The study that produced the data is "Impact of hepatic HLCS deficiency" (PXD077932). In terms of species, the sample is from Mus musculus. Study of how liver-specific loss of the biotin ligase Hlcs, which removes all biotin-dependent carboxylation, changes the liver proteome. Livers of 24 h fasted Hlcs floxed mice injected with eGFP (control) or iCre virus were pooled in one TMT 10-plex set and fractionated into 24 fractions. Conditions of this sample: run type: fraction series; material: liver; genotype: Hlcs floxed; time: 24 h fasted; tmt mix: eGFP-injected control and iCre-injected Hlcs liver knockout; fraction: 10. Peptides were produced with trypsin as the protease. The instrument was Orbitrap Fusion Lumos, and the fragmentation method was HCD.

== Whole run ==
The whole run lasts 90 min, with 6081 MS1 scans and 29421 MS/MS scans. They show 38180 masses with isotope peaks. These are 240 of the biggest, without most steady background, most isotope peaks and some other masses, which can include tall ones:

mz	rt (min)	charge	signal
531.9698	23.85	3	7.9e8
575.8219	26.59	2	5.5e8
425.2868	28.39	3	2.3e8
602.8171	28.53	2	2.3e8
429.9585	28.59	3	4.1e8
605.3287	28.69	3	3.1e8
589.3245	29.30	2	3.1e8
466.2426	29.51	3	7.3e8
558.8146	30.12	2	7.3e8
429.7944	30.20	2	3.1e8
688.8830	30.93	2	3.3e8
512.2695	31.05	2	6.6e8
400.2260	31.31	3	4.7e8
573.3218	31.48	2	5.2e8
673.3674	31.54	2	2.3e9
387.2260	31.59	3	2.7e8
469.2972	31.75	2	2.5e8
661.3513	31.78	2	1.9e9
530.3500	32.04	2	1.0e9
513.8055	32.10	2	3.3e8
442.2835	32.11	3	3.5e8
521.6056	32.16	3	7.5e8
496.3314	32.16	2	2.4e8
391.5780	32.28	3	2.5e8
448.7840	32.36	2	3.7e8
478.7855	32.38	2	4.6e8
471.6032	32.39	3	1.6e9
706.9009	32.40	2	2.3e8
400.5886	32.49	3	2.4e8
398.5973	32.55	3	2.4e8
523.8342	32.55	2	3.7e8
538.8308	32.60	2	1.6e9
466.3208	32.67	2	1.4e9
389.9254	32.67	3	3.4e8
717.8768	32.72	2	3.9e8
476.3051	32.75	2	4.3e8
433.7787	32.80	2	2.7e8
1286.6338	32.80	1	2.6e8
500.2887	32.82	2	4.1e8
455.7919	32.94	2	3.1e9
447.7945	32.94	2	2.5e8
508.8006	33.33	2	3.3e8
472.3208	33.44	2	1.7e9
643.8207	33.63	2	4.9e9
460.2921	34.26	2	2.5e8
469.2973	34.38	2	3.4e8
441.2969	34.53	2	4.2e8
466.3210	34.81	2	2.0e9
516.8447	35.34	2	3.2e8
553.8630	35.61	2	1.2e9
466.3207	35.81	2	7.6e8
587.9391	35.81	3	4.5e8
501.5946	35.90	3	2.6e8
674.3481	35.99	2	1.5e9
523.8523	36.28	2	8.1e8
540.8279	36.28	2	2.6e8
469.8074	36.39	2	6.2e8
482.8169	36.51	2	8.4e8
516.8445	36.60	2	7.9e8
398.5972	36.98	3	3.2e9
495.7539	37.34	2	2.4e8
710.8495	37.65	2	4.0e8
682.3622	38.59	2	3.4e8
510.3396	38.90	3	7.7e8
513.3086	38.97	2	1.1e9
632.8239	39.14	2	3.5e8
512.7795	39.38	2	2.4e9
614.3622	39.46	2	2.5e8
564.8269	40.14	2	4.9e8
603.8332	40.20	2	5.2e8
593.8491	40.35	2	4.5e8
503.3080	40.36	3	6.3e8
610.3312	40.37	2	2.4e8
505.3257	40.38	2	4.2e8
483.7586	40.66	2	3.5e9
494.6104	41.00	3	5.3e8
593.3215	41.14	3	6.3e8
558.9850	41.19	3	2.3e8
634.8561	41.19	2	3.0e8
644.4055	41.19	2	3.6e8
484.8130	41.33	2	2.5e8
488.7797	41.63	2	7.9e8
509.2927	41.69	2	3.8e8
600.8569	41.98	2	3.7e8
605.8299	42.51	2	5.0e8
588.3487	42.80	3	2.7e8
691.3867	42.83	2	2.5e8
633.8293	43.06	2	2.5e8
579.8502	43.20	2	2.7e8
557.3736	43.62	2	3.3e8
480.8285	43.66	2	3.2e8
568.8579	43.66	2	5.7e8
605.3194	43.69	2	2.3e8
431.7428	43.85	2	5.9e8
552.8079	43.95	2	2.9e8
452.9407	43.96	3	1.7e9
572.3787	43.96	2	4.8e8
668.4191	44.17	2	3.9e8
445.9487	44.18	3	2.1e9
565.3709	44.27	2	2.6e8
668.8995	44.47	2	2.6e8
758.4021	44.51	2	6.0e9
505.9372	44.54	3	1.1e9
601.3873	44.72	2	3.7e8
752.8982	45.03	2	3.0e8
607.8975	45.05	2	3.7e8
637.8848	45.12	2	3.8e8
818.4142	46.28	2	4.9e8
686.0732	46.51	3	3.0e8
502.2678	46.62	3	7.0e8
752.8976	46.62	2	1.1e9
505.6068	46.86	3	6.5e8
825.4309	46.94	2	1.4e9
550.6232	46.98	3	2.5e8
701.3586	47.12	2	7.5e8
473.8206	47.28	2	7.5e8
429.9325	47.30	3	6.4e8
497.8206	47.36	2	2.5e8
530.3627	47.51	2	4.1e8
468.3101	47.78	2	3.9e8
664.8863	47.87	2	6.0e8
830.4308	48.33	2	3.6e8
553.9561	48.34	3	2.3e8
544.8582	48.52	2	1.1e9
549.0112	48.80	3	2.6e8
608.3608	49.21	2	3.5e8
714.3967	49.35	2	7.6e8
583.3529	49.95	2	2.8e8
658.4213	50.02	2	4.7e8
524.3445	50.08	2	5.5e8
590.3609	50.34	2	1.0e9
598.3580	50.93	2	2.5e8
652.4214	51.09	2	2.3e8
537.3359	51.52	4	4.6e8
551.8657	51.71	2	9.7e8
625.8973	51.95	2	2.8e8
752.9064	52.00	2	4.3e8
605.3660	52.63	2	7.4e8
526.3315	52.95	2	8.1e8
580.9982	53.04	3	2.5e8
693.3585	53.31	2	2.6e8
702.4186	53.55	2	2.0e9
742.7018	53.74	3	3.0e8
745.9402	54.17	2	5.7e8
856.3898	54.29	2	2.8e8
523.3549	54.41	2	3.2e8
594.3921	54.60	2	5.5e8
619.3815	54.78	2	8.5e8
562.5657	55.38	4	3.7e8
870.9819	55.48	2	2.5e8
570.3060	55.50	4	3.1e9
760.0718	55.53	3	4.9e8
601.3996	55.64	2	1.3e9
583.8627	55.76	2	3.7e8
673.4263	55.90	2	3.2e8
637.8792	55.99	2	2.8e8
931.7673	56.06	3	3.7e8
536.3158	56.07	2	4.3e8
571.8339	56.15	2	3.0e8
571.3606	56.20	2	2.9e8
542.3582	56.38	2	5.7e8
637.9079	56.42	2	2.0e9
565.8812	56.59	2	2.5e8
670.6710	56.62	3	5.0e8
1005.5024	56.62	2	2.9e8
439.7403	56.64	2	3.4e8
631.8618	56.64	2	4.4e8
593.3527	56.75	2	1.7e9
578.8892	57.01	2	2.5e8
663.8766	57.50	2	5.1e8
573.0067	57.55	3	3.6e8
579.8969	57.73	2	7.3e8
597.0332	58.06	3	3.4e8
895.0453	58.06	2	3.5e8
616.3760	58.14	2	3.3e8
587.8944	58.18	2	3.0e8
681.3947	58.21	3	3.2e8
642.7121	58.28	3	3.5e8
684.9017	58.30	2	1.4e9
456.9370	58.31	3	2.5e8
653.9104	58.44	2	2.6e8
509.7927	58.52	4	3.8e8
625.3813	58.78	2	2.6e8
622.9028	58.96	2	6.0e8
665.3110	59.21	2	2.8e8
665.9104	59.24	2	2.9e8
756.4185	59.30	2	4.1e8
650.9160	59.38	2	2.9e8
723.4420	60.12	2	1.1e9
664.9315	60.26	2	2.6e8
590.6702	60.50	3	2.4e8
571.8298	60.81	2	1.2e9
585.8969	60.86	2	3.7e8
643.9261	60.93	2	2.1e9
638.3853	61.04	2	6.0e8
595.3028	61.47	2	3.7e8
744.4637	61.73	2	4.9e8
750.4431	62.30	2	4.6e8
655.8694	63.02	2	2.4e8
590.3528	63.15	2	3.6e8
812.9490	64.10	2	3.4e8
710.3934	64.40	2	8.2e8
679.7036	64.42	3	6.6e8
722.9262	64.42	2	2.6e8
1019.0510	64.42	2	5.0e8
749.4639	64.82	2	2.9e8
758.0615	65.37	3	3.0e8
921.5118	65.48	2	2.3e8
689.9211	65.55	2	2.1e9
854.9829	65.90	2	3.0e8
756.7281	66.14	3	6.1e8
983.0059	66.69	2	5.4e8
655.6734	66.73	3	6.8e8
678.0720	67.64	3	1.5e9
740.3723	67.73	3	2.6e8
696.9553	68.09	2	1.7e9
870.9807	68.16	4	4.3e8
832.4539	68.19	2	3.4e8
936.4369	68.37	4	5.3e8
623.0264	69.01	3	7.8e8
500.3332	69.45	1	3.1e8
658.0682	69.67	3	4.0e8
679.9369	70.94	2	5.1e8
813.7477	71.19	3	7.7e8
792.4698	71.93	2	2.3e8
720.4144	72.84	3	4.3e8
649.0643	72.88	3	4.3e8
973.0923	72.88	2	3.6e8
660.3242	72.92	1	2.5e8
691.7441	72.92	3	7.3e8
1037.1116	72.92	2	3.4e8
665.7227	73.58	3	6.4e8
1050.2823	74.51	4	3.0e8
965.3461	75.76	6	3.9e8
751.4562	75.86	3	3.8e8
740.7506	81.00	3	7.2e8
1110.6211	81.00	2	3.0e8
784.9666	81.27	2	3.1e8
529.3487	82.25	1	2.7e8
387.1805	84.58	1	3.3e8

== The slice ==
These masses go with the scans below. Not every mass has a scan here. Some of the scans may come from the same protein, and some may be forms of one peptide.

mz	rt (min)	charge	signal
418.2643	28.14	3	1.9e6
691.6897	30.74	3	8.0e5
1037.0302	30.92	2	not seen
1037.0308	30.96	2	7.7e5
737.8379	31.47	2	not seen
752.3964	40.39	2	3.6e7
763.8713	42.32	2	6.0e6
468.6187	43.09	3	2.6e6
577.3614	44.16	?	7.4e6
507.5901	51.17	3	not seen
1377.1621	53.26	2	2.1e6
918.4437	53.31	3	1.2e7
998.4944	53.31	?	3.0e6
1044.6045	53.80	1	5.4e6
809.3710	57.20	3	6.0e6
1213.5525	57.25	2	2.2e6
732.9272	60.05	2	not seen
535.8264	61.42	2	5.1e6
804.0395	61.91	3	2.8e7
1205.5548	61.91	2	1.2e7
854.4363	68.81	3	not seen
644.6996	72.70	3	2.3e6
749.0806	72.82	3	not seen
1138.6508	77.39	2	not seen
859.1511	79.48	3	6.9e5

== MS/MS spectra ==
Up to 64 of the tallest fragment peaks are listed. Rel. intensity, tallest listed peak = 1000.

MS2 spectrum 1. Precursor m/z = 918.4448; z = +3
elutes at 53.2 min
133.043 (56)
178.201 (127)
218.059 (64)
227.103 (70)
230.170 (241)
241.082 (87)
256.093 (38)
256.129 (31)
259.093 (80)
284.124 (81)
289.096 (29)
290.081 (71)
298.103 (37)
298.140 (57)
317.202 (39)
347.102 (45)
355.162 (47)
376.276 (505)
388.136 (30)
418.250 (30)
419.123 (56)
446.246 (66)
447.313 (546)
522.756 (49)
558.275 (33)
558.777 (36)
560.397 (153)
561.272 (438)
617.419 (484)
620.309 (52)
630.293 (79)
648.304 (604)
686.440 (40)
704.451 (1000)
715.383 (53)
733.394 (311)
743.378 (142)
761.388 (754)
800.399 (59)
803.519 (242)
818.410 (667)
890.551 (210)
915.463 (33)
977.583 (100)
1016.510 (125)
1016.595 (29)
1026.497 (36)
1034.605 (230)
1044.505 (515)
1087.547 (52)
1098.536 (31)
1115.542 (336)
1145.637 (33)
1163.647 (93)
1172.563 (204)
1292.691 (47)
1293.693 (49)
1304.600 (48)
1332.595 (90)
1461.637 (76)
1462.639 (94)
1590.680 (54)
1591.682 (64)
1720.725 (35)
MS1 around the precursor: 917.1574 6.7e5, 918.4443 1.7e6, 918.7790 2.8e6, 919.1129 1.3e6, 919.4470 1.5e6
Peaks accounted for: 376.276 y1, 447.313 y2, 560.397 y3, 617.419 y4, 704.451 y5, 803.519 y6, 890.551 y7, 977.583 y8, 1034.605 y9, 1163.647 y10, 1292.691 y11, 317.202 b1, 446.246 b2, 561.272 b3, 648.304 b4, 761.388 b5, 818.410 b6, 915.463 b7, 1044.505 b8, 1115.542 b9, 1172.563 b10, 1332.595 b11, 1461.637 b12, 1590.680 b13, 686.440 y5-H2O, 1016.595 y9-H2O, 1145.637 y10-H2O, 630.293 b4-H2O, 743.378 b5-H2O, 800.399 b6-H2O, 1026.497 b8-H2O, 418.250 a2, 620.309 a4, 733.394 a5, 1016.510 a8, 1087.547 a9, 1304.600 a11, 218.059 internal GC[Carbamidomethyl], 227.103 internal PE, 241.082 internal EE-H2O, 259.093 internal EE, 284.124 internal GPE, 289.096 internal AGC[Carbamidomethyl], 290.081 internal C[Carbamidomethyl]E, 298.140 internal PEA, 347.102 internal GC[Carbamidomethyl]E, 355.162 internal GPEA, 388.136 internal EEE, 419.123 internal C[Carbamidomethyl]EE, 133.043 imm(C(cam)), 230.170 whole tag, 1293.693 y11 M+1, 1462.639 b12 M+1, 1591.682 b13 M+1
Assignment: [TMT6plex]-SEDSIGPEAGC[Carbamidomethyl]EEEGSSVSGLAK[TMT6plex]
Posterior probability: 99%
From: Clustered mitochondria protein homolog (Cluh, Q5SW19)

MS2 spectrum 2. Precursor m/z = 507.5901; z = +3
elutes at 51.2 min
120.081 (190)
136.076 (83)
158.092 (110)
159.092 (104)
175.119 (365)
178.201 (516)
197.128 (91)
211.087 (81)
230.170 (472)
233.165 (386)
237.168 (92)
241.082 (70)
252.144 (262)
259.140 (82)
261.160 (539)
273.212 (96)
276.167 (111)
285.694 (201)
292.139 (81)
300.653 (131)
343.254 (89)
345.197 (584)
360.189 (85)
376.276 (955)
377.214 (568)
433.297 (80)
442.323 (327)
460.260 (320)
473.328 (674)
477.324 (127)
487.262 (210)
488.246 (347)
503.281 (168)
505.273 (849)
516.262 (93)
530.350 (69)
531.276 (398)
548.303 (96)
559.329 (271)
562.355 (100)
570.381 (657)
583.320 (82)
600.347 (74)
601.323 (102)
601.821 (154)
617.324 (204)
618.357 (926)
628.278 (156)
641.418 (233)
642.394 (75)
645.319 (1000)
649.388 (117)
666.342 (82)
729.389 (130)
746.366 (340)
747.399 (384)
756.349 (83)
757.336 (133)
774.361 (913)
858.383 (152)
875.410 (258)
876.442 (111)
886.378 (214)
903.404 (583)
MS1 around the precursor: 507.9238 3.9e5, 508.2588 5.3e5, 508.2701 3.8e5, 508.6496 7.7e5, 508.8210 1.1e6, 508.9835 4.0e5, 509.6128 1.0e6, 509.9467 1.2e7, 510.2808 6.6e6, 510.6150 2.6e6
Peaks accounted for: 175.119 y1, 276.167 y2, 377.214 y3, 505.273 y4, 618.357 y5, 747.399 y6, 876.442 y7, 345.197 b1, 531.276 b2, 645.319 b3, 774.361 b4, 903.404 b5, 158.092 y1-NH3, 259.140 y2-NH3, 360.189 y3-NH3, 487.262 y4-H2O, 488.246 y4-NH3, 600.347 y5-H2O, 729.389 y6-H2O, 756.349 b4-H2O, 757.336 b4-NH3, 886.378 b5-NH3, 503.281 a2, 617.324 a3, 746.366 a4, 875.410 a5, 159.092 imm(W), 230.170 whole tag
Assignment: [TMT6plex]-DWNEELQTTR
Posterior probability: 99%
From: Clustered mitochondria protein homolog (Cluh, Q5SW19)

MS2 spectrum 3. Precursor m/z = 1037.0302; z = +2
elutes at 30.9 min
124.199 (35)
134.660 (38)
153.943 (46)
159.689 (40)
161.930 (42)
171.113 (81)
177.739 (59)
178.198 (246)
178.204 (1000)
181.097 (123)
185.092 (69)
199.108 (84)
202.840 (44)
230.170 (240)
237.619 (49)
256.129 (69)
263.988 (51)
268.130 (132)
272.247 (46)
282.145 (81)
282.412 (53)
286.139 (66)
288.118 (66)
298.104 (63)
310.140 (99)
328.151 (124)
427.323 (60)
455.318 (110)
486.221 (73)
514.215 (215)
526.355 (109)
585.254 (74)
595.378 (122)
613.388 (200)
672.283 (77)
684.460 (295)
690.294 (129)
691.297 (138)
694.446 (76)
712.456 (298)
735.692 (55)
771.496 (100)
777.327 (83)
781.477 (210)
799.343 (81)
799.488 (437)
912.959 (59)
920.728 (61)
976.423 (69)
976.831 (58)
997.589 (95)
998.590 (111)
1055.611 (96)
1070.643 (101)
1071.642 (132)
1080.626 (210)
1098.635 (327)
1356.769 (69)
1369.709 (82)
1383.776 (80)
Peaks accounted for: 690.294 y7, 777.327 y8, 455.318 b2, 526.355 b3, 613.388 b4, 712.456 b5, 799.488 b6, 997.589 b8, 1098.635 b9, 1383.776 b12, 288.118 y3-H2O, 672.283 y7-H2O, 595.378 b4-H2O, 694.446 b5-H2O, 781.477 b6-H2O, 1080.626 b9-H2O, 427.323 a2, 684.460 a5, 771.496 a6, 1070.643 a9, 256.129 internal PAS, 268.130 internal SPT-H2O, 286.139 internal SPT, 310.140 internal PTE-H2O, 328.151 internal PTE, 514.215 internal PTEGE, 585.254 internal PTEGEA, 230.170 whole tag, 998.590 b8 M+1, 1071.642 a9 M+1
Assignment: K[TMT6plex]PASVSPTTPTSPTEGEAS
Posterior probability: 98%
From: Cytoplasmic dynein 1 light intermediate chain 1 (Dync1li1, Q8R1Q8)

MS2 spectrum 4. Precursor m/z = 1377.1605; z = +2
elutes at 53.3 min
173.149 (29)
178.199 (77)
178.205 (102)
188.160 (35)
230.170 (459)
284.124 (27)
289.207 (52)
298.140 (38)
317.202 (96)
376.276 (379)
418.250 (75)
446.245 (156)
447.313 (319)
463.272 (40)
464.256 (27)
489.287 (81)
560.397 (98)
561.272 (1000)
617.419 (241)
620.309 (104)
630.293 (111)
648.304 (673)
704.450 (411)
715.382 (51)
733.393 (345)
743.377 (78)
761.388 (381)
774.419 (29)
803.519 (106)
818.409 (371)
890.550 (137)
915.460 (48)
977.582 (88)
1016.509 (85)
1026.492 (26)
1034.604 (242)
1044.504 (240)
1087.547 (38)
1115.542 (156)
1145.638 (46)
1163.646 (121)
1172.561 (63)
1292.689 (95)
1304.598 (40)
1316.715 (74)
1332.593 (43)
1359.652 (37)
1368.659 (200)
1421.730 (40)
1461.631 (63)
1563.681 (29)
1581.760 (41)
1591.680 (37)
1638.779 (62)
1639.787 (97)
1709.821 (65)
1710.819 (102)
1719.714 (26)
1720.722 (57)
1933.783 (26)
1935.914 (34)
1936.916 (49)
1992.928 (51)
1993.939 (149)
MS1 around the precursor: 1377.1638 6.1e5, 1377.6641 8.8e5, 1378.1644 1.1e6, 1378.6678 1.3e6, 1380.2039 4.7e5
Same neutral mass as scan 1, at another charge and at about the same time. The peaks in common include scan 1's y4, y5, y6, y7, y8, y9, y10 and y11.
Peaks accounted for: 376.276 y1, 447.313 y2, 560.397 y3, 617.419 y4, 704.450 y5, 803.519 y6, 890.550 y7, 977.582 y8, 1034.604 y9, 1163.646 y10, 1292.689 y11, 1421.730 y12, 1581.760 y13, 1638.779 y14, 1709.821 y15, 1935.914 y17, 1992.928 y18, 317.202 b1, 446.245 b2, 561.272 b3, 648.304 b4, 761.388 b5, 818.409 b6, 915.460 b7, 1044.504 b8, 1115.542 b9, 1172.561 b10, 1332.593 b11, 1461.631 b12, 1719.714 b14, 1145.638 y10-H2O, 630.293 b4-H2O, 743.377 b5-H2O, 1026.492 b8-H2O, 289.207 a1, 418.250 a2, 620.309 a4, 733.393 a5, 1016.509 a8, 1087.547 a9, 1304.598 a11, 1368.659 p-NH3++, 284.124 internal GPE, 298.140 internal PEA, 230.170 whole tag, 1639.787 y14 M+1, 1710.819 y15 M+1, 1936.916 y17 M+1
Assignment: [TMT6plex]-SEDSIGPEAGC[Carbamidomethyl]EEEGSSVSGLAK[TMT6plex]
Posterior probability: 99%
From: Clustered mitochondria protein homolog (Cluh, Q5SW19)

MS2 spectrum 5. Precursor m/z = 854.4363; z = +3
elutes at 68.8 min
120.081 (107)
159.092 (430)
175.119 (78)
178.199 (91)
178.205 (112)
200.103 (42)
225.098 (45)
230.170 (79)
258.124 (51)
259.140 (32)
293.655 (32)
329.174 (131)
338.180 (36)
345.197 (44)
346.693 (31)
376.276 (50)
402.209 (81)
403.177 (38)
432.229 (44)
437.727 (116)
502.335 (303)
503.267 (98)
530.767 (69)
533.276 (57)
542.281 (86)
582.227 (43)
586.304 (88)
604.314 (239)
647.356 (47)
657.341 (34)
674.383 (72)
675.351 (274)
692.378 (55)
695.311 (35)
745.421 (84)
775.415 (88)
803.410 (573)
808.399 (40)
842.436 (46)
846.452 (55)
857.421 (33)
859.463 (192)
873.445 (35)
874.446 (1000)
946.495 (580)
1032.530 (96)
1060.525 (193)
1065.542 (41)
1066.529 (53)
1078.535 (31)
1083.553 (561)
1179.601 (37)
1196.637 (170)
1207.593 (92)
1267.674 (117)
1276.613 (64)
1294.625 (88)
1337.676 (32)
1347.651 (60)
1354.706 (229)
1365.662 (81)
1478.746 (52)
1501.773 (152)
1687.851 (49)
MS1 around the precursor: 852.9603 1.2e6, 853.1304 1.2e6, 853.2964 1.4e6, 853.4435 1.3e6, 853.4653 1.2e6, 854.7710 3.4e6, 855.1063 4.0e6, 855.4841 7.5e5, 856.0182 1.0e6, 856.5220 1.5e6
Peaks accounted for: 175.119 y1, 502.335 y4, 674.383 y6, 745.421 y7, 859.463 y8, 946.495 y9, 1083.553 y10, 542.281 y10++, 1196.637 y11, 1267.674 y12, 1354.706 y13, 1501.773 y14, 1687.851 y15, 1065.542 y20++, 345.197 b1, 432.229 b2, 503.267 b3, 604.314 b4, 675.351 b5, 803.410 b6, 874.446 b7, 1060.525 b8, 1207.593 b9, 1294.625 b10, 1365.662 b11, 1478.746 b12, 808.399 b13++, 259.140 y2-NH3, 842.436 y8-NH3, 1066.529 y10-NH3, 533.276 y10-H2O++, 1179.601 y11-NH3, 1337.676 y13-NH3, 586.304 b4-H2O, 657.341 b5-H2O, 857.421 b7-NH3, 1276.613 b10-H2O, 1347.651 b11-H2O, 647.356 a5, 775.415 a6, 846.452 a7, 1032.530 a8, 200.103 internal AQ, 225.098 internal HS, 258.124 internal AW, 338.180 internal IHS, 120.081 imm(F), 159.092 imm(W), 230.170 whole tag
Assignment: [TMT6plex]-DSATAQAWFSAIHSNAGDLLTR
Posterior probability: 99%
From: Beta-1-syntrophin (Sntb1, Q99L88)

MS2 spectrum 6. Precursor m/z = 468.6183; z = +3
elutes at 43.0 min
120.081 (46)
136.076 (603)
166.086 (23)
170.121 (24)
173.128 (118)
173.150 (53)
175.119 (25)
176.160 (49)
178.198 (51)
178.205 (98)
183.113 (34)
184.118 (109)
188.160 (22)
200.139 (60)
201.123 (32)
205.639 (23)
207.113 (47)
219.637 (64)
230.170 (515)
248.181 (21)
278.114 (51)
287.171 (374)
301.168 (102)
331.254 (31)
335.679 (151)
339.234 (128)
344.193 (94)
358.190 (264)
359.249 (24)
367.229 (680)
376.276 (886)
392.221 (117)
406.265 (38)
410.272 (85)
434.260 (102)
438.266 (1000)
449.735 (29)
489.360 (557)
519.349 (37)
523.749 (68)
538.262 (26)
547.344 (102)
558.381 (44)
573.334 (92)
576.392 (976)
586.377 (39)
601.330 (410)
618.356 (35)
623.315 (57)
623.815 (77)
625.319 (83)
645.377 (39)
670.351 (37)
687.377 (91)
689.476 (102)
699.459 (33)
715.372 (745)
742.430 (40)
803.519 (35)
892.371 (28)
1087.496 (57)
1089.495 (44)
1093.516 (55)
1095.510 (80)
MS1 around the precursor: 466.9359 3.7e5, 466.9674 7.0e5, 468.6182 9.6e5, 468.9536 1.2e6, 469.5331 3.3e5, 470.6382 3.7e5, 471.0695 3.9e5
Peaks accounted for: 376.276 y1, 489.360 y2, 576.392 y3, 689.476 y4, 803.519 y5, 367.229 b1, 184.118 b1++, 438.266 b2, 219.637 b2++, 601.330 b3, 301.168 b3++, 715.372 b4, 358.190 b4++, 359.249 y1-NH3, 558.381 y3-H2O, 449.735 b6-NH3++, 339.234 a1, 410.272 a2, 573.334 a3, 687.377 a4, 173.128 internal IS-CO, 183.113 internal IS-H2O, 201.123 internal IS, 278.114 internal YN, 136.076 imm(Y), 230.170 whole tag
Assignment: [TMT6plex]-HAYNISLK[TMT6plex]
Posterior probability: 99%
From: Translation initiation factor eIF2B subunit epsilon (Eif2b5, Q8CHW4)

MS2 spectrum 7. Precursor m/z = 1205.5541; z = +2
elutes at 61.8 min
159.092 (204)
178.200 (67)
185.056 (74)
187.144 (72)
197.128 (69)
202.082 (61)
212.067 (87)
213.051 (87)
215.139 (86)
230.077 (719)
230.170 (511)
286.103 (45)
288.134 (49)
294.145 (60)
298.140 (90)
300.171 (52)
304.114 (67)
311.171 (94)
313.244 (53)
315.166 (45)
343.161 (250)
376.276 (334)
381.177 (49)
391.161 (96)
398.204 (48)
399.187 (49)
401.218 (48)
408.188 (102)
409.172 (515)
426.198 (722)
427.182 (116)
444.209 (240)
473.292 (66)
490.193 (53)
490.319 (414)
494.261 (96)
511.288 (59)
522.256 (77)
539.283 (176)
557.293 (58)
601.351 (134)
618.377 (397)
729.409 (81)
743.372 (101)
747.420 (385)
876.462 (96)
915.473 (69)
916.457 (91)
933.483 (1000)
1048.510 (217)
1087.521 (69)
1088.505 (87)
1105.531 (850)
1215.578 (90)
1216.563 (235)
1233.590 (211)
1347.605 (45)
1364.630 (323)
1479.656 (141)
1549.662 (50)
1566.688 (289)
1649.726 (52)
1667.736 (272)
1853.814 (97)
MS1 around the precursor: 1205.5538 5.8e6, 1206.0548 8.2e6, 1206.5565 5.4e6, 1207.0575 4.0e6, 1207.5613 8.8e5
Peaks accounted for: 376.276 y1, 490.319 y2, 618.377 y3, 747.420 y4, 876.462 y5, 933.483 y6, 1048.510 y7, 1105.531 y8, 1233.590 y9, 1364.630 y10, 1479.656 y11, 1566.688 y12, 1667.736 y13, 1853.814 y14, 230.077 b2, 343.161 b3, 444.209 b4, 557.293 b5, 743.372 b6, 473.292 y2-NH3, 601.351 y3-NH3, 729.409 y4-H2O, 915.473 y6-H2O, 916.457 y6-NH3, 1087.521 y8-H2O, 1088.505 y8-NH3, 1215.578 y9-H2O, 1216.563 y9-NH3, 1347.605 y10-NH3, 1549.662 y12-NH3, 1649.726 y13-H2O, 212.067 b2-H2O, 213.051 b2-NH3, 426.198 b4-H2O, 427.182 b4-NH3, 539.283 b5-H2O, 202.082 a2, 315.166 a3, 187.144 internal LT-CO, 197.128 internal LT-H2O, 215.139 internal LT, 286.103 internal TSD-H2O, 288.134 internal WT, 300.171 internal LW, 304.114 internal TSD, 401.218 internal TLW, 490.193 internal WTSD, 159.092 imm(W), 230.170 whole tag
Assignment: DNLTLWTSDMQGDGEEQNK[TMT6plex]
Posterior probability: 99%
From: 14-3-3 protein epsilon (Ywhae, P62259)

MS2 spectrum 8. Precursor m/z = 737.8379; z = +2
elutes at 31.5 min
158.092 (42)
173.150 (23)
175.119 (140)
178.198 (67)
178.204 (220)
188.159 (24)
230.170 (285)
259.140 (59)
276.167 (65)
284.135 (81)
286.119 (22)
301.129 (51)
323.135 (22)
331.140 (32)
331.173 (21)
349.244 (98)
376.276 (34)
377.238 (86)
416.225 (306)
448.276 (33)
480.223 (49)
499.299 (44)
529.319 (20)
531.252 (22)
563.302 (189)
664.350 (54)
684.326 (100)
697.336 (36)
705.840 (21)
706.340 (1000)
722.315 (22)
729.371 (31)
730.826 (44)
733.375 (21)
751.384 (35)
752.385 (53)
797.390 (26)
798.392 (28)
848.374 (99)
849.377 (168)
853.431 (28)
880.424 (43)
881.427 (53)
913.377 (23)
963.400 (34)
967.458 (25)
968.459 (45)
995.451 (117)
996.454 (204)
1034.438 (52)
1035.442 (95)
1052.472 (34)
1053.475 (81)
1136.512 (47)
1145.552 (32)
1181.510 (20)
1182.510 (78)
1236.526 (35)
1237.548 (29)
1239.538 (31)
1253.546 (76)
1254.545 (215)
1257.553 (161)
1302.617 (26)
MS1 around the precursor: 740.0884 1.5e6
Peaks accounted for: 175.119 y1, 276.167 y2, 480.223 y4, 377.238 b1, 448.276 b2, 563.302 b3, 664.350 b4, 751.384 b5, 880.424 b6, 995.451 b7, 1052.472 b8, 158.092 y1-NH3, 259.140 y2-NH3, 416.225 y4-CH4SO, 531.252 y5-CH4SO, 848.374 y8-CH4SO, 963.400 y9-CH4SO, 1034.438 y10-CH4SO, 733.375 b5-H2O, 349.244 a1, 967.458 a7, 705.840 p-CH4SO++, 230.170 whole tag
Assignment: [TMT6plex]-FADTSEDGM[Oxidation]TR
Posterior probability: 99%
From: Dimethylaniline monooxygenase [N-oxide-forming] 4 (Fmo4, Q8VHG0)

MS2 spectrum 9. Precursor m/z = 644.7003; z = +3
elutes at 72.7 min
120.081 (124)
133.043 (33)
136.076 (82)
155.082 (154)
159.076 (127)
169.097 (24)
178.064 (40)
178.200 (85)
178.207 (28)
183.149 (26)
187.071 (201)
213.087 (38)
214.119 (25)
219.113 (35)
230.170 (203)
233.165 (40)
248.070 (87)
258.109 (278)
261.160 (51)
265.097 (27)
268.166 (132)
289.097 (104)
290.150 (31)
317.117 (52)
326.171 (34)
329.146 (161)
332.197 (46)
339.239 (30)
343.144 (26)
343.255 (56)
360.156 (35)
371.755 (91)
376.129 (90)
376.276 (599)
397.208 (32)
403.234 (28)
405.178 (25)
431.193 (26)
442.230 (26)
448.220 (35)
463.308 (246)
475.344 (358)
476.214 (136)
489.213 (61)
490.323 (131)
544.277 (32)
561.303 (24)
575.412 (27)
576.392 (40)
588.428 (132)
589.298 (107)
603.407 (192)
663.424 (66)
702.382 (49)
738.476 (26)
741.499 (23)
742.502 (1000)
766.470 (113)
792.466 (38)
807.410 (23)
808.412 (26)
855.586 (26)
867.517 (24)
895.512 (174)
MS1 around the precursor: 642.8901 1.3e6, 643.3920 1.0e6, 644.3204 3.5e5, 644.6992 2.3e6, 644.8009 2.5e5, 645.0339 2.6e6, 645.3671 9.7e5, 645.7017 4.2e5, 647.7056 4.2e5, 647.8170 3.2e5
Peaks accounted for: 376.276 y1, 475.344 y2, 588.428 y3, 742.502 y5, 371.755 y5++, 855.586 y6, 187.071 b2, 258.109 b3, 329.146 b4, 476.214 b5, 589.298 b6, 702.382 b7, 159.076 a2, 448.220 a5, 561.303 a6, 155.082 internal PG, 214.119 internal AAA, 219.113 internal AF, 233.165 internal FL-CO, 248.070 internal SC[Carbamidomethyl], 261.160 internal FL, 268.166 internal IPG, 289.097 internal C[Carbamidomethyl]Q, 290.150 internal AAF, 332.197 internal AFL, 376.129 internal SC[Carbamidomethyl]Q, 403.234 internal AAFL, 489.213 internal LSC[Carbamidomethyl]Q, 120.081 imm(F), 133.043 imm(C(cam)), 230.170 whole tag
Assignment: DAAAFLLSC[Carbamidomethyl]QIPGLVK[TMT6plex]
Posterior probability: 99%
From: Clustered mitochondria protein homolog (Cluh, Q5SW19)

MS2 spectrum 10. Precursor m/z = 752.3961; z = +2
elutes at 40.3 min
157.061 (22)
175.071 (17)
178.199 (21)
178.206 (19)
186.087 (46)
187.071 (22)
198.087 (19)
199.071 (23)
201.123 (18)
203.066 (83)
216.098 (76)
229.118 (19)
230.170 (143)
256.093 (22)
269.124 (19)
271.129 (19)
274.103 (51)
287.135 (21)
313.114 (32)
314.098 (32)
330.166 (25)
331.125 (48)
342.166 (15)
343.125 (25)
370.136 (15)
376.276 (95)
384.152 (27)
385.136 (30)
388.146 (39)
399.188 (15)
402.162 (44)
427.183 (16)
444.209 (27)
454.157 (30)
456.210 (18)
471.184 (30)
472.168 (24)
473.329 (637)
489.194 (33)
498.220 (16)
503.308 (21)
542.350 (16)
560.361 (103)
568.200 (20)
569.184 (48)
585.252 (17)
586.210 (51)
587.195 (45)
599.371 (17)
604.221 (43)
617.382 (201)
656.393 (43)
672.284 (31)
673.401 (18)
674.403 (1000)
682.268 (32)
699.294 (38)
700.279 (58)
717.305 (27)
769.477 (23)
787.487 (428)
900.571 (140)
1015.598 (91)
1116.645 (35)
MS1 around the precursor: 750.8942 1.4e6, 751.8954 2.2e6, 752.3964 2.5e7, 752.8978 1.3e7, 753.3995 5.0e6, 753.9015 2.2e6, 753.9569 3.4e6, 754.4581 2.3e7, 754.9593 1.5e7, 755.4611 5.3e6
Peaks accounted for: 376.276 y1, 473.329 y2, 560.361 y3, 617.382 y4, 674.403 y5, 787.487 y6, 900.571 y7, 1015.598 y8, 1116.645 y9, 203.066 b2, 274.103 b3, 388.146 b4, 489.194 b5, 604.221 b6, 717.305 b7, 542.350 y3-H2O, 599.371 y4-H2O, 656.393 y5-H2O, 769.477 y6-H2O, 256.093 b3-H2O, 370.136 b4-H2O, 471.184 b5-H2O, 472.168 b5-NH3, 586.210 b6-H2O, 587.195 b6-NH3, 699.294 b7-H2O, 700.279 b7-NH3, 175.071 a2, 186.087 internal AN, 187.071 internal DA, 198.087 internal NT-H2O, 201.123 internal DL-CO, 216.098 internal NT, 229.118 internal DL, 269.124 internal ANT-H2O, 287.135 internal ANT, 313.114 internal NTD-H2O, 330.166 internal TDL, 331.125 internal NTD, 402.162 internal DANT, 444.209 internal NTDL, 230.170 whole tag
Assignment: SDANTDLIGGSPK[TMT6plex]
Posterior probability: 99%
From: Monocarboxylate transporter 1 (Slc16a1, P53986)

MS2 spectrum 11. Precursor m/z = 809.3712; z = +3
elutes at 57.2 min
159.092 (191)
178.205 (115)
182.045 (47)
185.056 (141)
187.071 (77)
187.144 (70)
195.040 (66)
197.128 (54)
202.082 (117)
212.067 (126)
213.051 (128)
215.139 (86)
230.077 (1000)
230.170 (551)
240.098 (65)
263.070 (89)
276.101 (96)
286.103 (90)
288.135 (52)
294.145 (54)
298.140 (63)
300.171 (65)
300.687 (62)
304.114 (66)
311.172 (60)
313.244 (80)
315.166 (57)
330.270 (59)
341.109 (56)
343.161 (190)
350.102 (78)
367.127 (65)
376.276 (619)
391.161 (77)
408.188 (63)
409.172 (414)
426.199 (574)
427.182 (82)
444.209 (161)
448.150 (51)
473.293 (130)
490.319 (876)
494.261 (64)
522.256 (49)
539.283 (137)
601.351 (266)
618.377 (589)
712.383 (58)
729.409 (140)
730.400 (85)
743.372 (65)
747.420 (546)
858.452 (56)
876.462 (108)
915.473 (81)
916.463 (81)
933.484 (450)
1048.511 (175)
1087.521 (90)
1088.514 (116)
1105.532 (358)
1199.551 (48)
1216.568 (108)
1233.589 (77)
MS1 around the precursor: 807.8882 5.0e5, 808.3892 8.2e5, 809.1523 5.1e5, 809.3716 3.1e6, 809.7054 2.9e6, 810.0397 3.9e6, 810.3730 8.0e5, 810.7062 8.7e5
Relative to scan 7, this peptide measures about 16.00 Da heavier. The peaks in common include that scan's y2, y3, y4, y5, y6, y7, y8 and y9.
Peaks accounted for: 376.276 y1, 490.319 y2, 618.377 y3, 747.420 y4, 876.462 y5, 933.484 y6, 1048.511 y7, 1105.532 y8, 1233.589 y9, 230.077 b2, 343.161 b3, 444.209 b4, 743.372 b6, 473.293 y2-NH3, 601.351 y3-NH3, 729.409 y4-H2O, 730.400 y4-NH3, 858.452 y5-H2O, 915.473 y6-H2O, 916.463 y6-NH3, 1087.521 y8-H2O, 1088.514 y8-NH3, 1216.568 y9-NH3, 212.067 b2-H2O, 213.051 b2-NH3, 426.199 b4-H2O, 427.182 b4-NH3, 539.283 b5-H2O, 202.082 a2, 315.166 a3, 187.071 internal GE, 187.144 internal LT-CO, 197.128 internal LT-H2O, 215.139 internal LT, 263.070 internal DM[Oxidation], 276.101 internal M[Oxidation]Q, 286.103 internal TSD-H2O, 288.135 internal WT, 300.171 internal LW, 304.114 internal TSD, 350.102 internal SDM[Oxidation], 448.150 internal DM[Oxidation]QG, 159.092 imm(W), 230.170 whole tag
Assignment: DNLTLWTSDM[Oxidation]QGDGEEQNK[TMT6plex]
Posterior probability: 98%
From: 14-3-3 protein epsilon (Ywhae, P62259)

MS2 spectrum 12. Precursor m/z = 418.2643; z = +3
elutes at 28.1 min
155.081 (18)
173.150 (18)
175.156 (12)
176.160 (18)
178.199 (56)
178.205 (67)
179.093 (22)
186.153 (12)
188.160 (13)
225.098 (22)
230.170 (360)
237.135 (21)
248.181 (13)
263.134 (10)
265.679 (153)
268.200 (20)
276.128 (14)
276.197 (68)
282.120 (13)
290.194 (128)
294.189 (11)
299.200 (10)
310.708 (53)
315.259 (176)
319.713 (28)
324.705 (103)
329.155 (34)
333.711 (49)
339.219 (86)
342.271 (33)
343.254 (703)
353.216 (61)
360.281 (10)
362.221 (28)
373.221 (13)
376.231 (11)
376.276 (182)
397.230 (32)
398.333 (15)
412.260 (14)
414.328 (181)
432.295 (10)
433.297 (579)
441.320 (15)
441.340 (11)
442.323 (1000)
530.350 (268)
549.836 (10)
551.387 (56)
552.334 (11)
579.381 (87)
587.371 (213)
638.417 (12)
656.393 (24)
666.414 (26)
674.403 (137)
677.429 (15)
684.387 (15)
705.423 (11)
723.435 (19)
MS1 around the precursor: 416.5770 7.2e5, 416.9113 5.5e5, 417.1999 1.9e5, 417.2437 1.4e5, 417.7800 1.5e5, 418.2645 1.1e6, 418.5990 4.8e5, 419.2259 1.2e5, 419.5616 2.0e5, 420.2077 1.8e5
Peaks accounted for: 376.276 y1, 433.297 y2, 530.350 y3, 265.679 y3++, 587.371 y4, 294.189 y4++, 674.403 y5, 343.254 b1, 442.323 b2, 579.381 b3, 290.194 b3++, 666.414 b4, 333.711 b4++, 723.435 b5, 362.221 b5++, 656.393 y5-H2O, 397.230 y6-H2O++, 324.705 b4-H2O++, 705.423 b5-H2O, 353.216 b5-H2O++, 315.259 a1, 414.328 a2, 551.387 a3, 638.417 a4, 412.260 p-H2O+++, 155.081 internal GP, 225.098 internal HS, 237.135 internal VH, 282.120 internal HSG, 230.170 whole tag
Assignment: [TMT6plex]-LVHSGPGK[TMT6plex]
Posterior probability: 99%
From: Beta-1-syntrophin (Sntb1, Q99L88)

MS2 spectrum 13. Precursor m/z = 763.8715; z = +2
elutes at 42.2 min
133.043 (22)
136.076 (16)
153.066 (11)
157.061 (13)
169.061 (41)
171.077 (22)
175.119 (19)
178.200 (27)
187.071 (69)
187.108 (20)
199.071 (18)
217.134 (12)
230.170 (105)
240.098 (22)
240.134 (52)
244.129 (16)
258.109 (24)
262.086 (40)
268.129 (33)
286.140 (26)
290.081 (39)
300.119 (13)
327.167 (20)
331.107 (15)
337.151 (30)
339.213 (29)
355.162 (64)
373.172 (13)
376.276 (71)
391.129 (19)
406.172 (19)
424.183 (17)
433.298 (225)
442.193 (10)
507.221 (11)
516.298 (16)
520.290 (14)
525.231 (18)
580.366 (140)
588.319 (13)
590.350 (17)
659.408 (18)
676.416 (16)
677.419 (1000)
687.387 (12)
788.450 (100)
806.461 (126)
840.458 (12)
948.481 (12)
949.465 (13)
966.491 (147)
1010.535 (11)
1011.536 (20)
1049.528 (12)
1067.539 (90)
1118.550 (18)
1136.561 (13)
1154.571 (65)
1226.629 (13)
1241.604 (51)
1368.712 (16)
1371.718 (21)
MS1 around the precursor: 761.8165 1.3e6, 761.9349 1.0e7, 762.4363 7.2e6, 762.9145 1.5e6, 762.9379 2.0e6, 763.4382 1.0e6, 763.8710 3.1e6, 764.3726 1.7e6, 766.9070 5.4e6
Peaks accounted for: 376.276 y1, 433.298 y2, 580.366 y3, 677.419 y4, 806.461 y5, 966.491 y6, 1067.539 y7, 1154.571 y8, 1241.604 y9, 187.071 b2, 286.140 b3, 373.172 b4, 659.408 y4-H2O, 788.450 y5-H2O, 948.481 y6-H2O, 949.465 y6-NH3, 1049.528 y7-H2O, 1136.561 y8-H2O, 169.061 b2-H2O, 268.129 b3-H2O, 355.162 b4-H2O, 442.193 b5-H2O, 187.108 internal VS, 244.129 internal GVS, 262.086 internal TC[Carbamidomethyl], 290.081 internal C[Carbamidomethyl]E, 391.129 internal TC[Carbamidomethyl]E, 133.043 imm(C(cam)), 230.170 whole tag
Assignment: EGVSSTC[Carbamidomethyl]EPFGK[TMT6plex]
Posterior probability: 99%
From: Synaptosomal-associated protein 47 (Snap47, Q8R570)

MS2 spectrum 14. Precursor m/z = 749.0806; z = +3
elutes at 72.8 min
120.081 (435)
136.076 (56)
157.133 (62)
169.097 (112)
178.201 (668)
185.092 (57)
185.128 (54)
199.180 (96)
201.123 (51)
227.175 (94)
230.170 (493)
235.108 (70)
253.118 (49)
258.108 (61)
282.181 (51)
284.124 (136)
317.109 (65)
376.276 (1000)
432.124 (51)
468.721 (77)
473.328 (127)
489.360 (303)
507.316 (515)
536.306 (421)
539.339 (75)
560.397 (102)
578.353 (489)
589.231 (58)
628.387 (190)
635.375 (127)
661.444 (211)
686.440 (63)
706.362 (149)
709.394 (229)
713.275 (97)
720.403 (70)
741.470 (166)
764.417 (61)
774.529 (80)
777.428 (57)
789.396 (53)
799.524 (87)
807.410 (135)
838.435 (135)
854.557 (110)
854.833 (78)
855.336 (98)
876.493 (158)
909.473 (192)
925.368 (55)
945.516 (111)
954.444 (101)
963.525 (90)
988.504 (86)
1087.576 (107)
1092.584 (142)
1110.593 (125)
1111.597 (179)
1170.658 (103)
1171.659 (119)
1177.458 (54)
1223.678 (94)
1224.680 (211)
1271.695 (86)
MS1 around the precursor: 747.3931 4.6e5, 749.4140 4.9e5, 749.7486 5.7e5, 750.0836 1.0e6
Peaks accounted for: 376.276 y1, 507.316 y2, 578.353 y3, 709.394 y4, 838.435 y5, 909.473 y6, 227.175 b2, 720.403 b6, 777.428 b7, 876.493 b8, 963.525 b9, 1110.593 b10, 1223.678 b11, 945.516 b9-H2O, 1092.584 b10-H2O, 199.180 a2, 157.133 internal LA-CO, 185.128 internal LA, 235.108 internal SF, 120.081 imm(F), 230.170 whole tag
Assignment: LLVEHQGVSFLLAEMAMK[TMT6plex]
Posterior probability: 99%
From: Medium-chain specific acyl-CoA dehydrogenase, mitochondrial (Acadm, P45952)

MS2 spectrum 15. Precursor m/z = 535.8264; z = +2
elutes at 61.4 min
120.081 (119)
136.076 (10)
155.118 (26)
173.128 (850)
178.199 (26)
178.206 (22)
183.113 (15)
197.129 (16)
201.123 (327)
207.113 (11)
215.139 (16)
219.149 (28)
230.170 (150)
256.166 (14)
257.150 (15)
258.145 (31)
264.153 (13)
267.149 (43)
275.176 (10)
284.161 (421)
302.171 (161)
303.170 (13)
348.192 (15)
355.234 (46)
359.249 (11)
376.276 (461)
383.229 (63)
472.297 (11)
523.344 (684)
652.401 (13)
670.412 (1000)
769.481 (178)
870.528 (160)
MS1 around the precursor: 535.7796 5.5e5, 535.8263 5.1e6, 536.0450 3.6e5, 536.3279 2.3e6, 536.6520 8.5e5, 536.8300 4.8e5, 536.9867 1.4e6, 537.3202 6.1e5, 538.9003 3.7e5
Peaks accounted for: 376.276 y1, 523.344 y2, 670.412 y3, 769.481 y4, 870.528 y5, 201.123 b2, 302.171 b3, 359.249 y1-NH3, 652.401 y3-H2O, 183.113 b2-H2O, 284.161 b3-H2O, 383.229 b4-H2O, 173.128 a2, 197.129 internal IT-H2O, 215.139 internal IT, 348.192 internal TVF, 120.081 imm(F), 230.170 whole tag
Assignment: SITVFFK[TMT6plex]
Posterior probability: 99%
From: Monocarboxylate transporter 1 (Slc16a1, P53986)

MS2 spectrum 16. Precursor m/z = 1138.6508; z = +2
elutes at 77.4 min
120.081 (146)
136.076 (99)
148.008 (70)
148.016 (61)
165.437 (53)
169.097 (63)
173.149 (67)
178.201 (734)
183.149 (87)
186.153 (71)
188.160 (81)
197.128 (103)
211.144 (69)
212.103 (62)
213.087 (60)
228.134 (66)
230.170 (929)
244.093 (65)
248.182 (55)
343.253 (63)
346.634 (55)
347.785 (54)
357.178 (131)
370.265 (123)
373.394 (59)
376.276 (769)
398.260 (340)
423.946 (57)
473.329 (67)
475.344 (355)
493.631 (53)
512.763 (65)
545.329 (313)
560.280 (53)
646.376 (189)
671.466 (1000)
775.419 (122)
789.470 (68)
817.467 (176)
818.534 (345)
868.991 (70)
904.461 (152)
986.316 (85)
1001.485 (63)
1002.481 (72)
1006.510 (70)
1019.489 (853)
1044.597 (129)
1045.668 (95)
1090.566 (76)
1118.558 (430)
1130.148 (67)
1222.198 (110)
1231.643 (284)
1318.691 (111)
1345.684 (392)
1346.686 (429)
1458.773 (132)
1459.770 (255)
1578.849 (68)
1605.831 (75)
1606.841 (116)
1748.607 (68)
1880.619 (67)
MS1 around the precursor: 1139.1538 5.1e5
Peaks accounted for: 376.276 y1, 475.344 y2, 671.466 y4, 818.534 y5, 1045.668 y7, 398.260 b2, 545.329 b3, 646.376 b4, 775.419 b5, 904.461 b6, 1019.489 b7, 1118.558 b8, 1231.643 b9, 1345.684 b10, 1458.773 b11, 1605.831 b12, 1001.485 b7-H2O, 370.265 a2, 1090.566 a8, 1130.148 p-NH3++, 197.128 internal PV, 228.134 internal LN, 120.081 imm(F), 230.170 whole tag, 1002.481 b7-H2O M+1, 1346.686 b10 M+1, 1606.841 b12 M+1
Assignment: [TMT6plex]-PAFTEEDVLNIFPVVK[TMT6plex]
Posterior probability: 99%
From: Clustered mitochondria protein homolog (Cluh, Q5SW19)

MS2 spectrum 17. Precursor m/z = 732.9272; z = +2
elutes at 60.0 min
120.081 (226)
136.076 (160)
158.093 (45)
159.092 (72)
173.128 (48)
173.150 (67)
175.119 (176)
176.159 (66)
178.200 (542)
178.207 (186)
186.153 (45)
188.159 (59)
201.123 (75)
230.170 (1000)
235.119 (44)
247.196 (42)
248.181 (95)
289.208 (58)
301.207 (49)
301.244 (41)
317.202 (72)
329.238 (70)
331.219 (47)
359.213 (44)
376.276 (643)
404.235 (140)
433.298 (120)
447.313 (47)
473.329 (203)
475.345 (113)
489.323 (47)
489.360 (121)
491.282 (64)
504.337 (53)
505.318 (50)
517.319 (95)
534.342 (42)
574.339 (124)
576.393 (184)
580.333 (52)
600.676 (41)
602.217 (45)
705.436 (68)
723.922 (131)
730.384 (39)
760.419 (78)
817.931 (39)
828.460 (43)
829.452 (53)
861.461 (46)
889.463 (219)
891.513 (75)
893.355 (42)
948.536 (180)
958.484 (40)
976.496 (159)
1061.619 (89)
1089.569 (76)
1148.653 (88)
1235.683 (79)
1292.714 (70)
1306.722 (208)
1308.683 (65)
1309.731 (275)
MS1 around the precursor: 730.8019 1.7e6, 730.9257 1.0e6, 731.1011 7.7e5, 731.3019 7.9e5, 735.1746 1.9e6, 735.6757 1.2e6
Peaks accounted for: 376.276 y1, 489.360 y2, 576.393 y3, 705.436 y4, 891.513 y5, 948.536 y6, 1061.619 y7, 1148.653 y8, 317.202 b1, 404.235 b2, 517.319 b3, 574.339 b4, 760.419 b5, 889.463 b6, 976.496 b7, 1089.569 b8, 958.484 b7-H2O, 289.208 a1, 489.323 a3, 723.922 p-H2O++, 159.092 imm(W), 230.170 whole tag
Assignment: [TMT6plex]-SSLGWESLK[TMT6plex]
Posterior probability: 99%
From: Bifunctional polynucleotide phosphatase/kinase (Pnkp, Q9JLV6)

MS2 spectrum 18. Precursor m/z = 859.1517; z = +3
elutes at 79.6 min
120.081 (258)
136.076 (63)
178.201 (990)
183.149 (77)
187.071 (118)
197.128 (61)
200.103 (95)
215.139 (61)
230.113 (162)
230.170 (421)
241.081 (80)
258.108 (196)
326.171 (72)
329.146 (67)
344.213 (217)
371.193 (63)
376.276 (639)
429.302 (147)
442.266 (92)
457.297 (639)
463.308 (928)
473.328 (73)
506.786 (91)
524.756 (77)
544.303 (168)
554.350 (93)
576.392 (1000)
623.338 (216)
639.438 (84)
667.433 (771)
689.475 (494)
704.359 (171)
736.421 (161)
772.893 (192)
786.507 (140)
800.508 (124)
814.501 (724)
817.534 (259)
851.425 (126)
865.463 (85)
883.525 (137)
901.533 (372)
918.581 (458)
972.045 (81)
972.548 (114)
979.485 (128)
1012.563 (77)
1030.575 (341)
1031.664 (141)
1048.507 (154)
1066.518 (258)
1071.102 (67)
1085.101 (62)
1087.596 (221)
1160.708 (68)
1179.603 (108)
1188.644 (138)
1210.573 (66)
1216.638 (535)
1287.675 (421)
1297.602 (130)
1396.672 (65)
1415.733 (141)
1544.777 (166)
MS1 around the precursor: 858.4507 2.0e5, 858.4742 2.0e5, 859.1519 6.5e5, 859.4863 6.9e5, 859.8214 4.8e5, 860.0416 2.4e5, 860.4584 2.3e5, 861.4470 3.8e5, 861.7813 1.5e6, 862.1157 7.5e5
Peaks accounted for: 376.276 y1, 463.308 y2, 576.392 y3, 689.475 y4, 817.534 y5, 918.581 y6, 1031.664 y7, 1160.708 y8, 344.213 b1, 457.297 b2, 554.350 b3, 667.433 b4, 814.501 b5, 901.533 b6, 1030.575 b7, 1087.596 b8, 1216.638 b9, 1287.675 b10, 1415.733 b11, 1544.777 b12, 800.508 y5-NH3, 883.525 b6-H2O, 1012.563 b7-H2O, 429.302 a2, 639.438 a4, 786.507 a5, 1188.644 a9, 187.071 internal EG, 197.128 internal LT-H2O, 200.103 internal AQ, 215.139 internal LT, 230.113 internal TQ, 258.108 internal QE, 329.146 internal EAQ, 371.193 internal QEL, 442.266 internal QILS, 120.081 imm(F), 230.170 whole tag
Assignment: [TMT6plex]-NLPLFSEGEAQELTQILSK[TMT6plex]
Posterior probability: 99%
From: Synaptosomal-associated protein 47 (Snap47, Q8R570)

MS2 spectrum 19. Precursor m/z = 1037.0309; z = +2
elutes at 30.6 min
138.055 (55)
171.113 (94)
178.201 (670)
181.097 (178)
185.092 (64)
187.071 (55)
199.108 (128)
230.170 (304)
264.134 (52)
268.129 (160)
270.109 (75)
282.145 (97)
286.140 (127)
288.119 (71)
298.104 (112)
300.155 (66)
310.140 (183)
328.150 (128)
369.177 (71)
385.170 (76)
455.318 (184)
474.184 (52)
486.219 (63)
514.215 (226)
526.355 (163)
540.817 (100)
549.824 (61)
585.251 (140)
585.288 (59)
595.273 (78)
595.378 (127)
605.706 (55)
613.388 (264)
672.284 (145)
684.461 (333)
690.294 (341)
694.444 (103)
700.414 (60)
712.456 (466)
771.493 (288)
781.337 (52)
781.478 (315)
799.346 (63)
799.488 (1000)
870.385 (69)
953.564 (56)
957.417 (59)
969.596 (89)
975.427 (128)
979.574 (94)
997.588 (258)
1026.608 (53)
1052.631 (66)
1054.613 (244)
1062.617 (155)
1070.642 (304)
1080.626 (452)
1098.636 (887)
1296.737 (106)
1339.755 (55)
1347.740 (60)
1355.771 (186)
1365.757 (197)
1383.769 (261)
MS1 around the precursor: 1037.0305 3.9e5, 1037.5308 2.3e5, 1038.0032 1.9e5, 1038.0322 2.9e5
Same precursor as scan 3 and at about the same time. The peaks in common include that scan's b3, b4, b5, b6, b8, b9, b12 and y7.
Peaks accounted for: 690.294 y7, 975.427 y10, 455.318 b2, 526.355 b3, 613.388 b4, 712.456 b5, 799.488 b6, 997.588 b8, 1098.636 b9, 549.824 b9++, 1296.737 b11, 1383.769 b12, 288.119 y3-H2O, 474.184 y5-H2O, 672.284 y7-H2O, 957.417 y10-H2O, 595.378 b4-H2O, 694.444 b5-H2O, 781.478 b6-H2O, 979.574 b8-H2O, 1080.626 b9-H2O, 540.817 b9-H2O++, 1365.757 b12-H2O, 684.461 a5, 771.493 a6, 969.596 a8, 1070.642 a9, 1355.771 a12, 171.113 internal PT-CO, 181.097 internal PT-H2O, 185.092 internal SP, 187.071 internal EG, 199.108 internal PT, 268.129 internal SPT-H2O, 282.145 internal PTT-H2O, 286.140 internal SPT, 300.155 internal PTT, 310.140 internal PTE-H2O, 328.150 internal PTE, 385.170 internal PTEG, 514.215 internal PTEGE, 585.251 internal PTEGEA, 585.288 internal PTTPTS, 230.170 whole tag
Assignment: K[TMT6plex]PASVSPTTPTSPTEGEAS
Posterior probability: 99%
From: Cytoplasmic dynein 1 light intermediate chain 1 (Dync1li1, Q8R1Q8)

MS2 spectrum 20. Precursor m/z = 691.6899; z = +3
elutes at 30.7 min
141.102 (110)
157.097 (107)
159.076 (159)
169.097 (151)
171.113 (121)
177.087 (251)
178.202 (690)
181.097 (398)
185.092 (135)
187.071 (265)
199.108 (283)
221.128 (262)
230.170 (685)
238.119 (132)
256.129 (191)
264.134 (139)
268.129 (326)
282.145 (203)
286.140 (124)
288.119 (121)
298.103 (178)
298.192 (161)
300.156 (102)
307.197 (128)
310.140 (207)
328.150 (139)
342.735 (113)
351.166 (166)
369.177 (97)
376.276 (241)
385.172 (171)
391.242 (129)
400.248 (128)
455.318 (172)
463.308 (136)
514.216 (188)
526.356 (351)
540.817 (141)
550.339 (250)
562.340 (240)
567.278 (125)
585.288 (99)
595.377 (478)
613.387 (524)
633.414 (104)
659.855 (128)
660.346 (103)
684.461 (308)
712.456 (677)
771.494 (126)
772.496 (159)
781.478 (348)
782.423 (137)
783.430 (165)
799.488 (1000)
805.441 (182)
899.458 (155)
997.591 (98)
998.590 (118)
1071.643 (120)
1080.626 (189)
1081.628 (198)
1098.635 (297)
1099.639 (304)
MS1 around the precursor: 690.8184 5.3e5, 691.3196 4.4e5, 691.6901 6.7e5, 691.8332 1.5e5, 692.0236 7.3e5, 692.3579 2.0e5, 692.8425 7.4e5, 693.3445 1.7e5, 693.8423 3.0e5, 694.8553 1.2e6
Same neutral mass as scan 19, at another charge and at about the same time. Shared peaks include scan 19's b2, b3, b4, b5, b6, b8 and b9.
Peaks accounted for: 177.087 y2, 455.318 b2, 526.356 b3, 613.387 b4, 307.197 b4++, 712.456 b5, 799.488 b6, 400.248 b6++, 997.591 b8, 1098.635 b9, 159.076 y2-H2O, 288.119 y3-H2O, 595.377 b4-H2O, 298.192 b4-H2O++, 781.478 b6-H2O, 391.242 b6-H2O++, 1080.626 b9-H2O, 540.817 b9-H2O++, 684.461 a5, 771.494 a6, 238.119 internal PAS-H2O, 256.129 internal PAS, 268.129 internal SPT-H2O, 282.145 internal PTT-H2O, 286.140 internal SPT, 300.156 internal PTT, 310.140 internal PTE-H2O, 328.150 internal PTE, 385.172 internal PTEG, 514.216 internal PTEGE, 585.288 internal PTTPTS, 230.170 whole tag, 998.590 b8 M+1, 1081.628 b9-H2O M+1, 1099.639 b9 M+1
Assignment: K[TMT6plex]PASVSPTTPTSPTEGEAS
Posterior probability: 90%
From: Cytoplasmic dynein 1 light intermediate chain 1 (Dync1li1, Q8R1Q8)

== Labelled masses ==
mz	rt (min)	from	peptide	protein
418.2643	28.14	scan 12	[TMT6plex]-LVHSGPGK[TMT6plex]	Sntb1
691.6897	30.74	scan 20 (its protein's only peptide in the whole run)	K[TMT6plex]PASVSPTTPTSPTEGEAS	Dync1li1 (rests on one peptide)
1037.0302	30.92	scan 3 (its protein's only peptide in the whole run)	K[TMT6plex]PASVSPTTPTSPTEGEAS	Dync1li1 (rests on one peptide)
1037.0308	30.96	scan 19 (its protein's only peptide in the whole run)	K[TMT6plex]PASVSPTTPTSPTEGEAS	Dync1li1 (rests on one peptide)
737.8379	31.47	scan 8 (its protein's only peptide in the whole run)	[TMT6plex]-FADTSEDGM[Oxidation]TR	Fmo4 (rests on one peptide)
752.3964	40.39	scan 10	SDANTDLIGGSPK[TMT6plex]	Slc16a1
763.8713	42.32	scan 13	EGVSSTC[Carbamidomethyl]EPFGK[TMT6plex]	Snap47
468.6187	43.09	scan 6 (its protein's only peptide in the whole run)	[TMT6plex]-HAYNISLK[TMT6plex]	Eif2b5 (rests on one peptide)
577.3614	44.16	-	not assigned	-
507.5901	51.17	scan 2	[TMT6plex]-DWNEELQTTR	Cluh
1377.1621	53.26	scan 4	[TMT6plex]-SEDSIGPEAGC[Carbamidomethyl]EEEGSSVSGLAK[TMT6plex]	Cluh
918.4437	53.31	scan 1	[TMT6plex]-SEDSIGPEAGC[Carbamidomethyl]EEEGSSVSGLAK[TMT6plex]	Cluh
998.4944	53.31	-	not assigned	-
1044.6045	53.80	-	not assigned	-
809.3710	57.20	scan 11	DNLTLWTSDM[Oxidation]QGDGEEQNK[TMT6plex]	Ywhae
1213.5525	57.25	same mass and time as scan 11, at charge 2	DNLTLWTSDM[Oxidation]QGDGEEQNK[TMT6plex]	Ywhae
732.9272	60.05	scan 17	[TMT6plex]-SSLGWESLK[TMT6plex]	Pnkp
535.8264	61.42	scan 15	SITVFFK[TMT6plex]	Slc16a1
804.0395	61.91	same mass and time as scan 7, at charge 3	DNLTLWTSDMQGDGEEQNK[TMT6plex]	Ywhae
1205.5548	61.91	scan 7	DNLTLWTSDMQGDGEEQNK[TMT6plex]	Ywhae
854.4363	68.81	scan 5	[TMT6plex]-DSATAQAWFSAIHSNAGDLLTR	Sntb1
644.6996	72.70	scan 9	DAAAFLLSC[Carbamidomethyl]QIPGLVK[TMT6plex]	Cluh
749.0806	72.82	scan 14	LLVEHQGVSFLLAEMAMK[TMT6plex]	Acadm
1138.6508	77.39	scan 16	[TMT6plex]-PAFTEEDVLNIFPVVK[TMT6plex]	Cluh
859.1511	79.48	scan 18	[TMT6plex]-NLPLFSEGEAQELTQILSK[TMT6plex]	Snap47

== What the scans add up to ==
- Scans 1, 2, 4, 9 and 16: 4 peptides of Clustered mitochondria protein homolog (Cluh, Q5SW19). These scans cover residues 356-365, 655-677, 747-762 and 956-971 of its 1315 residues.
- Scans 5 and 12: 2 peptides of Beta-1-syntrophin (Sntb1, Q99L88). These scans cover residues 281-302 and 379-386 of its 537 residues.
- Scans 10 and 15: 2 peptides of Monocarboxylate transporter 1 (Slc16a1, P53986). These scans cover residues 39-45 and 220-232 of its 493 residues.
- Scans 13 and 18: 2 peptides of Synaptosomal-associated protein 47 (Snap47, Q8R570). These scans cover residues 194-205 and 351-369 of its 413 residues.